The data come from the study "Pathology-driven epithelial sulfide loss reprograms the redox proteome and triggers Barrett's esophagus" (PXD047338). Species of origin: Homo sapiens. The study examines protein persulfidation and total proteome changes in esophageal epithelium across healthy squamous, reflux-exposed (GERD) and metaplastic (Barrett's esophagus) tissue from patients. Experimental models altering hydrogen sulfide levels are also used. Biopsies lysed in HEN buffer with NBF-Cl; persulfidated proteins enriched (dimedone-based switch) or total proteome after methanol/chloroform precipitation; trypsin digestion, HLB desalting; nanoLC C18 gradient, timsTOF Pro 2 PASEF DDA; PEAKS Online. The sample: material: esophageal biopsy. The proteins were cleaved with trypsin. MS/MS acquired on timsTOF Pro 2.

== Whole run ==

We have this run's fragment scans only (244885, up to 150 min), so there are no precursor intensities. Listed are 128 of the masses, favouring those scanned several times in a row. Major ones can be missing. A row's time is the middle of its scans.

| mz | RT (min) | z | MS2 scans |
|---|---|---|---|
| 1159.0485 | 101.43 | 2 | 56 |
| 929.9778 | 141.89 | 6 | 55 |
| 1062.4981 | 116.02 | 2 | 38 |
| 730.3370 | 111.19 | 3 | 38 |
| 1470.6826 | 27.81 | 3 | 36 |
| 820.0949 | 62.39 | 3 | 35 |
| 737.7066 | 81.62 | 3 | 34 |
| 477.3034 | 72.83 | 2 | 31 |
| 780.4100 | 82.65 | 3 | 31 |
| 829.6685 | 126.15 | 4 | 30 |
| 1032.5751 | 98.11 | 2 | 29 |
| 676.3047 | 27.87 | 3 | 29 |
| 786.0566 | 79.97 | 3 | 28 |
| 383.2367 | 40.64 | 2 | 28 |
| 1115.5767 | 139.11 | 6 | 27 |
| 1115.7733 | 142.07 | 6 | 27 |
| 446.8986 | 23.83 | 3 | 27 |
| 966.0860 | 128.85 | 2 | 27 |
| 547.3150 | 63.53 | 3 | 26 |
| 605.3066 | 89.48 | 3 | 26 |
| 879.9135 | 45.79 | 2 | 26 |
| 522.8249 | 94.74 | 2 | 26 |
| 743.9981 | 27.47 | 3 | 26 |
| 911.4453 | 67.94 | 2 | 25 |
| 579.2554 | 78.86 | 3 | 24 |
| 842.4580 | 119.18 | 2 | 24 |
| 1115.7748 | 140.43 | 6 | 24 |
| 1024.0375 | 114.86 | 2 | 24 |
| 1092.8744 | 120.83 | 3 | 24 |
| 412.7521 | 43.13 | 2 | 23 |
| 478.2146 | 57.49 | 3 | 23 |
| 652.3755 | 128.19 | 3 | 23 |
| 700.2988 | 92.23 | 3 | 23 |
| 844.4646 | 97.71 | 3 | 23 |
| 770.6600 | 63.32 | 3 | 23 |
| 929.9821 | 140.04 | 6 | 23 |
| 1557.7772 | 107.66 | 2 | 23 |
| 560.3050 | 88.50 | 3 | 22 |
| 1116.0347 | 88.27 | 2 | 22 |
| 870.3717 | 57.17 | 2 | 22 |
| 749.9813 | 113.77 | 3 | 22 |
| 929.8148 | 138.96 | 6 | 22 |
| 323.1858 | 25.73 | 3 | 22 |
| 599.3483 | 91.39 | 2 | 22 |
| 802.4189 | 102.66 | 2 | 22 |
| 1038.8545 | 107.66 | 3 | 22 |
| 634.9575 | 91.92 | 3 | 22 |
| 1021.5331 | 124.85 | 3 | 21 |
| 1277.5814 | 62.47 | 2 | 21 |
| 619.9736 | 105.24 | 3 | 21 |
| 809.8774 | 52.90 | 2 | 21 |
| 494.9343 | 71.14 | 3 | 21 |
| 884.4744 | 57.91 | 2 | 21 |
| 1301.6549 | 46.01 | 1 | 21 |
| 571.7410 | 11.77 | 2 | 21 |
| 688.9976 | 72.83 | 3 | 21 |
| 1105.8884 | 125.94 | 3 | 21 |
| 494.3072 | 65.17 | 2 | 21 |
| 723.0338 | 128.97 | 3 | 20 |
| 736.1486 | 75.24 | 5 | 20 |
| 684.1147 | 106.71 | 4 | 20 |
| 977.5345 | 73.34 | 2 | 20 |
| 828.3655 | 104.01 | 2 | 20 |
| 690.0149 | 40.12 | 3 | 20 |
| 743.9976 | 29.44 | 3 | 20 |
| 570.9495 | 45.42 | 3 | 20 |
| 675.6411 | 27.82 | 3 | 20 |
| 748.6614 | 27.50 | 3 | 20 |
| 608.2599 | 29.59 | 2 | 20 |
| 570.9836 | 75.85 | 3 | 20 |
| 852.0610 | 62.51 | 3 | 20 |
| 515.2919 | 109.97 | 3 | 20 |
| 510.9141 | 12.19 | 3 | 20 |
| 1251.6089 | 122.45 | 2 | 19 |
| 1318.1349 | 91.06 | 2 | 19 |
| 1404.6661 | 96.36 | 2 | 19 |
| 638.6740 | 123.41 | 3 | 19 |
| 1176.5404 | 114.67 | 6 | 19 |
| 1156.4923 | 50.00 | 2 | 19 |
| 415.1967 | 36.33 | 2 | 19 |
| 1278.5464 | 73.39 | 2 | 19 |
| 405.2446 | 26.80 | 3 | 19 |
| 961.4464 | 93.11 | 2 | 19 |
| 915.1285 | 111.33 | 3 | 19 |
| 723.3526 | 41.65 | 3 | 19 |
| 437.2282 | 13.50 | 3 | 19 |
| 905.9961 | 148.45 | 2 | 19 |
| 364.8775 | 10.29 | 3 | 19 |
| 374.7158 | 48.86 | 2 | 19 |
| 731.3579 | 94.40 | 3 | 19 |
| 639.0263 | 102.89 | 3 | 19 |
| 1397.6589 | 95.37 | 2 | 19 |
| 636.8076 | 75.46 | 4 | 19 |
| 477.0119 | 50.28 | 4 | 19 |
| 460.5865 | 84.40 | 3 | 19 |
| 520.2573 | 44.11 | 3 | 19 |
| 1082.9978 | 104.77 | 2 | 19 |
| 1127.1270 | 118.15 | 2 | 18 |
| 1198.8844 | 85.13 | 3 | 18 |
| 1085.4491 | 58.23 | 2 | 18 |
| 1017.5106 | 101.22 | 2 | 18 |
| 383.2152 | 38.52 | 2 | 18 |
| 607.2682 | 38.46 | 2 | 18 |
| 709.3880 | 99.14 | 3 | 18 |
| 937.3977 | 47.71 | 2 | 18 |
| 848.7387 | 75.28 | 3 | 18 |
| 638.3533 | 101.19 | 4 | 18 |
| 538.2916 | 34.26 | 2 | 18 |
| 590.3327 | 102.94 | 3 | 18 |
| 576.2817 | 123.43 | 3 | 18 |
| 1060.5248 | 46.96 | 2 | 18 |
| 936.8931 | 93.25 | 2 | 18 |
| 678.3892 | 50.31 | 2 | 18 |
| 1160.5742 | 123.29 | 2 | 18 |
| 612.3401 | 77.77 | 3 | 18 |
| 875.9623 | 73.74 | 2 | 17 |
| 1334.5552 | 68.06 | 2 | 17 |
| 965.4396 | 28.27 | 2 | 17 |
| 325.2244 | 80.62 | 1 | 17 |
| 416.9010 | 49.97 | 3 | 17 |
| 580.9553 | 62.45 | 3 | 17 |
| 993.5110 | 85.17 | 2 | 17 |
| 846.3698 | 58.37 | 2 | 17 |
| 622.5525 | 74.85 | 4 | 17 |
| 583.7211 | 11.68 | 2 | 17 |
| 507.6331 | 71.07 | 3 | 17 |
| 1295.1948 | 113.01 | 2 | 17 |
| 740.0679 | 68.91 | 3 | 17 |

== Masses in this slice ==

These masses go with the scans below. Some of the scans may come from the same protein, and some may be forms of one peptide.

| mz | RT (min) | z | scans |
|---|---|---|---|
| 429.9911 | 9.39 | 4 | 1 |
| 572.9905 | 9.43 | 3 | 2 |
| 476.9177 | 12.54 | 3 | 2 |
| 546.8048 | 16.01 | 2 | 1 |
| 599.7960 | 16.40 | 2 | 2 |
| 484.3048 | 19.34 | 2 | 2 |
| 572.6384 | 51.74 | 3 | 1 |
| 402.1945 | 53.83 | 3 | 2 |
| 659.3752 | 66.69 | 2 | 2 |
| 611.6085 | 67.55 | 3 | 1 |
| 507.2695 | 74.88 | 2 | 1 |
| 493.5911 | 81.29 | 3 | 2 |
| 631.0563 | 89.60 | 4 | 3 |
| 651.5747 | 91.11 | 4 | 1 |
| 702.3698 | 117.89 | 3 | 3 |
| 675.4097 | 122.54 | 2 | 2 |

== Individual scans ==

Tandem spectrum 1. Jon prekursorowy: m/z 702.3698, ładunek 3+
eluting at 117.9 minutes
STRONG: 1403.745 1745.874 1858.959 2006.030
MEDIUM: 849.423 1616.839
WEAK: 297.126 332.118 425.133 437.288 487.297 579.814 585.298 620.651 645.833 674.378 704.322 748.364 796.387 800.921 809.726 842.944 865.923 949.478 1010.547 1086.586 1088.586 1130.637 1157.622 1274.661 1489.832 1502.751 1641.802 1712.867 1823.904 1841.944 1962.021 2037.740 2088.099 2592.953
Sequence: VFLENVIRDAVTYTEHAK, 99%
What each peak is:
1858.959: y16
2006.030: y17
1745.874: y15
1403.745: y12
849.423: y7
1616.839: y14
748.364: y6
1086.586: b9
585.298: y5
1841.944: y16-NH3
645.833: y11++
1157.622: b10

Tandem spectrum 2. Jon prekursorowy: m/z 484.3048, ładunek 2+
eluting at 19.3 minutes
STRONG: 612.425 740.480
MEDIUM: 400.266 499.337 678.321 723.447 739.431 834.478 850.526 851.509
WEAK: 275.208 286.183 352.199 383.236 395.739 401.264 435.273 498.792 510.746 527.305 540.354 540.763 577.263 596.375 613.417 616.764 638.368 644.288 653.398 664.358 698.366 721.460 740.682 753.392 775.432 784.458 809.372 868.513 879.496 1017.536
Sequence: VQQLVPKR, 99%
What each peak is:
740.480: y6
612.425: y5
723.447: y6-NH3
400.266: y3
499.337: y4
851.509: y7-NH3
383.236: y3-NH3
286.183: y2-NH3

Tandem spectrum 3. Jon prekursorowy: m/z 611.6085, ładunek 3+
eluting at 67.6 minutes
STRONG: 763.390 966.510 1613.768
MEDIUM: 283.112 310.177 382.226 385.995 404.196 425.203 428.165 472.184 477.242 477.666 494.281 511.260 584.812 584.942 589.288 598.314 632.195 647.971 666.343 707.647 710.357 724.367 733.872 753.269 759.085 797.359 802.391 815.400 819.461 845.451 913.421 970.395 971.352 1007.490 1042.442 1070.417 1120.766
Sequence: M[+15.9949]APYQGPDAVPGALDYK plus an aluminium ion in place of three protons (+23.958 Da), site not determined, 25% or MAPYQGP[+15.9949]DAVPGALDYK plus an aluminium ion in place of three protons (+23.958 Da), site not determined, 5% or MAP[+15.9949]YQGPDAVPGALDYK, carrying an aluminium ion in place of three protons (+23.958 Da) at an undetermined site, 5% or anything else, 65%
The doubt is over which residue is modified.
What each peak is, assuming the first:
763.390: y7
971.352: b9
666.343: y6
425.203: y3
1070.417: b10
845.451: y8-NH3
310.177: y2

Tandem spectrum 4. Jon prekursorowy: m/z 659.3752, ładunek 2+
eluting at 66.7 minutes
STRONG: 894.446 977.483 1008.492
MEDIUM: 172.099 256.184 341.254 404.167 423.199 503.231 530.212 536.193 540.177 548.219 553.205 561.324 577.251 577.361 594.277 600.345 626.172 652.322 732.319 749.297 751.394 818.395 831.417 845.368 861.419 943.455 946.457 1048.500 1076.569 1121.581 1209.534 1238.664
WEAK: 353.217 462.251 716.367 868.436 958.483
Sequence: LKVPEW[+3.9949]VDTVK, 90%
What each peak is:
977.483: y8
341.254: b3
561.324: y5
1076.569: y9
732.319: int(PEW[+3.9949]VDT)
751.394: y6
462.251: y4

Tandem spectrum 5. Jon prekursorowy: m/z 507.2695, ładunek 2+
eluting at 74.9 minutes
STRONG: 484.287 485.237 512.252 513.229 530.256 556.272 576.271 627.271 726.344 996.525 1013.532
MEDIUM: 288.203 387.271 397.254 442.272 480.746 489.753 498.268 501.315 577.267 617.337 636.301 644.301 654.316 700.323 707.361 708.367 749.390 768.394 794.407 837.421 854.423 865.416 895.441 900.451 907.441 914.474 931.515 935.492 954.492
Sequence: VFLENVIR, carrying an aluminium ion in place of three protons (+23.958 Da) at an undetermined site, 90%
What each peak is:
485.237: a4
1013.532: parent
484.287: y4-NH3
513.229: b4
627.271: b5
726.344: b6
914.474: y7
501.315: y4
636.301: y5-H2O
654.316: y5
498.268: parent-H2O++
749.390: y6-H2O
387.271: y3
288.203: y2

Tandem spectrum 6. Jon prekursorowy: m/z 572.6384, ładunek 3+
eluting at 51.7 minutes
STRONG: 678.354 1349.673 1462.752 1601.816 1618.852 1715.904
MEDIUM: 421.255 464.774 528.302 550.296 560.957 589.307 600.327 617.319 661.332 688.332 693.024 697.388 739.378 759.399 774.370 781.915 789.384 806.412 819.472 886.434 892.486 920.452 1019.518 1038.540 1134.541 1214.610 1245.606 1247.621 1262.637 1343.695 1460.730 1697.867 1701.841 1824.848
Sequence: PGVTVKDVNQQEFVR, 99%
What each peak is:
1715.904: parent
1618.852: y14
1462.752: y12
1601.816: y14-NH3
678.354: y5
806.412: y6
920.452: y7
550.296: y4
661.332: y5-NH3
697.388: b7
1019.518: y8
421.255: y3
1134.541: y9
789.384: y6-NH3
1038.540: b10
1262.637: y10
1343.695: y11-H2O
1245.606: y10-NH3
892.486: b9-H2O

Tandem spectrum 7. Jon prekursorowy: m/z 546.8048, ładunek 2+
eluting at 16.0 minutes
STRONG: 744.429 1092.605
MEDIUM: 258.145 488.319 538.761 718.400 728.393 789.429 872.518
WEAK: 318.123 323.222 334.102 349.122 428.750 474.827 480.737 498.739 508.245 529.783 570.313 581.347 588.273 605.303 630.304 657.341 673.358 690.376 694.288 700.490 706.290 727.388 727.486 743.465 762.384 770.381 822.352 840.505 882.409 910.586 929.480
Sequence: GYKQQLVEK, 99%
What each peak is:
1092.605: parent
744.429: y6
872.518: y7
718.400: b6
258.145: y2-H2O
605.303: b5
727.388: y6-NH3
588.273: b5-NH3
929.480: b8-NH3

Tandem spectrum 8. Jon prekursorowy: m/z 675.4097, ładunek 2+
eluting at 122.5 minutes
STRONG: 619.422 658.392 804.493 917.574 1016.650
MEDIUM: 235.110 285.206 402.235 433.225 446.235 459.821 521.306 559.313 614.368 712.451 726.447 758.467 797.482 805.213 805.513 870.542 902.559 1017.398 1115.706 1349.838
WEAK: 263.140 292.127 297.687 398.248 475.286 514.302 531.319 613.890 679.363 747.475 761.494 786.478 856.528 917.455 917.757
Sequence: AYVVLGQFLVLK, 99%
What each peak is:
804.493: y7
917.574: y8
619.422: y5
1016.650: y9
1115.706: y10
235.110: b2
747.475: y6
263.140: int(YV)

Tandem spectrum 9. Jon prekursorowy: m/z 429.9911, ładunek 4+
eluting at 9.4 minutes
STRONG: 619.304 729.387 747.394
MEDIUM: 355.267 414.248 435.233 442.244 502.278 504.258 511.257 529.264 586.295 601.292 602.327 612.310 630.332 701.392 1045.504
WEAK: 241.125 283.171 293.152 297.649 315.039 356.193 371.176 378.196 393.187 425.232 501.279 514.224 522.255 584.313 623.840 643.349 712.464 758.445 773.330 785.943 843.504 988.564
Sequence: TRPSSTVIKKPSGGSSK, 99%
What each peak is:
619.304: y7
747.394: y8
729.387: b7
602.327: a6
630.332: b6
511.257: b5-H2O
529.264: b5
442.244: b4
612.310: b6-H2O
701.392: a7
414.248: a4
601.292: y7-H2O
501.279: a5
785.943: b16++
378.196: y4
988.564: y10
241.125: b2-NH3
522.255: y6
356.193: b7-H2O++

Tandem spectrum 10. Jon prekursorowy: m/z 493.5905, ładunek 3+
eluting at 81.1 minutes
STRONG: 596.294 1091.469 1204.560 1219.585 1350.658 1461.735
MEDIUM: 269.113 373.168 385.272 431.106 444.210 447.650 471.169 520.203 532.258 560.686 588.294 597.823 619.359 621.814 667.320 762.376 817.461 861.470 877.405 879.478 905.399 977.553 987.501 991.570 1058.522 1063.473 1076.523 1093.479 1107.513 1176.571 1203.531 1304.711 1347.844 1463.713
Sequence: KDEDLFREWLK, 30% or anything else, 70%
What each peak is:
1350.658: y10
1219.585: b9
444.210: b7-NH3++
861.470: y6-NH3
991.570: y7
373.168: b3
667.320: y10-NH3++
471.169: b4-NH3

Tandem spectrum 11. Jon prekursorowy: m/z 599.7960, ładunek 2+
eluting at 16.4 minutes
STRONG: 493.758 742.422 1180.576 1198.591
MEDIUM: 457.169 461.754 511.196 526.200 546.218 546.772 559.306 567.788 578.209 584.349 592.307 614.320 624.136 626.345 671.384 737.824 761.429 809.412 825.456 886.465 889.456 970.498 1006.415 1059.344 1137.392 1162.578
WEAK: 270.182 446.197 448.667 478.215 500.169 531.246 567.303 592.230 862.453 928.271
Sequence: [-17.0265]-QTPM[+15.9949]ASSPRPK, 99%
What each peak is:
1198.591: parent
493.758: y9++
742.422: y7
584.349: y5
825.456: y8-CH4SO
671.384: y6
889.456: y8
457.169: b4
478.215: b9++

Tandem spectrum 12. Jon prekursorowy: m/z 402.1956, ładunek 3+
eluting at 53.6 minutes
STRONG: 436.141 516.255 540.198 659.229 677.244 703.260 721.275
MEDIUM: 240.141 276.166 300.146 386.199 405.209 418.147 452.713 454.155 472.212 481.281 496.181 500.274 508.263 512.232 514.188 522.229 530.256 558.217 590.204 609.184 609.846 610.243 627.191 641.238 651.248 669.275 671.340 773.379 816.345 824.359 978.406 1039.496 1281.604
Sequence: ISGLIYEETR plus an aluminium ion in place of three protons (+23.958 Da), site not determined, 40% or anything else, 60%
What each peak is:
703.260: y5-H2O
721.275: y5
540.198: y4-H2O
558.217: y4
405.209: y3
276.166: y2
816.345: y6-H2O

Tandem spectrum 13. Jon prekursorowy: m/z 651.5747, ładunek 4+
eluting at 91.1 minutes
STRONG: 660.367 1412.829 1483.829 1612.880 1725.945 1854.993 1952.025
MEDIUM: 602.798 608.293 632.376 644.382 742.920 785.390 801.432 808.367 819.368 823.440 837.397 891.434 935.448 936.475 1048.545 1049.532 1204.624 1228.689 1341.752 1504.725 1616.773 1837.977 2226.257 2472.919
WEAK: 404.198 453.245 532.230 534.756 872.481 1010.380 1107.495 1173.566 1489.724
Sequence: KDGVFLYFEDNAGVIVNNKGEM[+15.9949]K, 90%
What each peak is:
660.367: b6
823.440: b7
1616.773: y15-NH3
632.376: a6
935.448: y8
1204.624: y11
819.368: y7-NH3
1504.725: y14
1048.545: y9
608.293: y5

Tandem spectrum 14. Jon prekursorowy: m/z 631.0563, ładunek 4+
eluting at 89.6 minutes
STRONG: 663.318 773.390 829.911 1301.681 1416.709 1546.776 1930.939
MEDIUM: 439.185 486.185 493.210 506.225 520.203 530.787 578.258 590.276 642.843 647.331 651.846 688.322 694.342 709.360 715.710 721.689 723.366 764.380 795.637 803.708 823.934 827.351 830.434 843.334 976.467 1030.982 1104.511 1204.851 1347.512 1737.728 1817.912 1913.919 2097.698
Sequence: ISIEM[+15.9949]NGTLEDQ[+0.9840]LSHLKQYER, 35% or ISIEM[+15.9949]N[+0.9840]GTLEDQLSHLKQYER, 30% or ISIEM[+15.9949]NGTLEDQLSHLKQ[+0.9840]YER, 5% or anything else, 30%
The doubt is over which residue is modified.
What each peak is, assuming the first:
1546.776: y12
530.787: y8++
1913.919: y16-H2O
1104.511: b10
1817.912: y15
709.360: y11++
1030.982: y17-H2O++
578.258: y4-NH3
651.846: y10++
642.843: y10-H2O++
590.276: b5
830.434: y13++
723.366: y5

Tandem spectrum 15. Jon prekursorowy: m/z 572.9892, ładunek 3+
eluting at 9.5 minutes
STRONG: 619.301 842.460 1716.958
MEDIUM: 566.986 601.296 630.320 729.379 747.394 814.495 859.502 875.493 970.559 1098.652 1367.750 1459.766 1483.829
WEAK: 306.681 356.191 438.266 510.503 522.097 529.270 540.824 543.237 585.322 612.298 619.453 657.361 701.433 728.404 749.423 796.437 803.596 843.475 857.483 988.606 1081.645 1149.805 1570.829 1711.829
The same neutral mass as scan 9, in a different charge state and at about the same time. The peaks in common include scan 9's b5, b6, b7, y7 and y8.
Sequence: TRPSSTVIKKPSGGSSK, 99%
What each peak is:
1716.958: parent
619.301: y7
842.460: b8
875.493: y9
729.379: b7
970.559: b9
747.394: y8
630.320: b6
566.986: parent-H2O+++
1098.652: b10
601.296: y7-H2O
1483.829: b15
1570.829: b16
1081.645: b10-NH3
529.270: b5
612.298: b6-H2O
585.322: int(PSSTVI)
356.191: b7-H2O++
857.483: y9-H2O
540.824: b10-H2O++

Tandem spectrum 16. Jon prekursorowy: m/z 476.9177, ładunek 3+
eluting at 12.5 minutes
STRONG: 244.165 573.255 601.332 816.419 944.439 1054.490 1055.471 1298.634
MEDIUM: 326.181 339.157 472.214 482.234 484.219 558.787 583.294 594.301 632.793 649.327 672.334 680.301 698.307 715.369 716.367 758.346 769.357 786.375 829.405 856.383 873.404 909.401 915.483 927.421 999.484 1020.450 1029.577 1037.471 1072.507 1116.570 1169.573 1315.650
Sequence: LQASNVTNKNDPK, 99%
What each peak is:
816.419: y7
1298.634: y12-NH3
601.332: y5
244.165: y2
472.214: int(NKND)
594.301: y11++
1169.573: y11-H2O
558.787: y10++
1315.650: y12
1116.570: y10
649.327: y12-H2O++
915.483: y8
715.369: y6

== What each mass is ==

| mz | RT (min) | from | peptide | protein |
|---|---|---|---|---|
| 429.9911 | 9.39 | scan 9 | TRPSSTVIKKPSGGSSK | HP1BP3 |
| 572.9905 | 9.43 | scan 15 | TRPSSTVIKKPSGGSSK | HP1BP3 |
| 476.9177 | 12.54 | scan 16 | LQASNVTNKNDPK | RALY |
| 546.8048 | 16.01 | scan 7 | GYKQQLVEK | CCAR1 |
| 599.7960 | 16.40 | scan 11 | [-17.0265]-QTPM[+15.9949]ASSPRPK | HP1BP3 |
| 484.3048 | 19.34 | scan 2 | VQQLVPKR | ACTN4 |
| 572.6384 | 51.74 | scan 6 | PGVTVKDVNQQEFVR | RPS19 |
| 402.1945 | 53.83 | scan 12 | ISGLIYEETR and an aluminium ion in place of three protons (+23.958 Da), position not fixed by the fragments (only a guess) | H4C1, if the peptide is right |
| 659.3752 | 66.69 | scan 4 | LKVPEW[+3.9949]VDTVK | RPS19 |
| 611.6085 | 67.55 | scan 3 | M[+15.9949]APYQGPDAVPGALDYK, carrying an aluminium ion in place of three protons (+23.958 Da) at an undetermined site (only a guess) | ACTN4, if the peptide is right |
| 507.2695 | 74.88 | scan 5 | VFLENVIR plus an aluminium ion in place of three protons (+23.958 Da), site not determined | H4C1 |
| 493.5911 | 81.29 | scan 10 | KDEDLFREWLK (only a guess) | BANF1, if the peptide is right |
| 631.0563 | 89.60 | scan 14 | ISIEM[+15.9949]NGTLEDQ[+0.9840]LSHLKQYER (only a guess) | ACTN4, if the peptide is right |
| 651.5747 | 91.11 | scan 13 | KDGVFLYFEDNAGVIVNNKGEM[+15.9949]K | RPL23 |
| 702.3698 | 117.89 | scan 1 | VFLENVIRDAVTYTEHAK | H4C1 |
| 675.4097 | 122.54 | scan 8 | AYVVLGQFLVLK | BANF1 |

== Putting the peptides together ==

- Scans 1 and 5: 2 peptides of Histone H4 (H4C1, P62805). These scans cover residues 61-78 of its 103 residues. Scan 12 may belong here too.
- Scans 4 and 6: 2 peptides of Small ribosomal subunit protein eS19 (RPS19, P39019). These scans cover residues 2-16 and 28-38 of its 145 residues.
- Scans 9, 11 and 15: 2 peptides of Heterochromatin protein 1-binding protein 3 (HP1BP3, Q5SSJ5). These scans cover residues 150-160 and 509-525 of its 553 residues.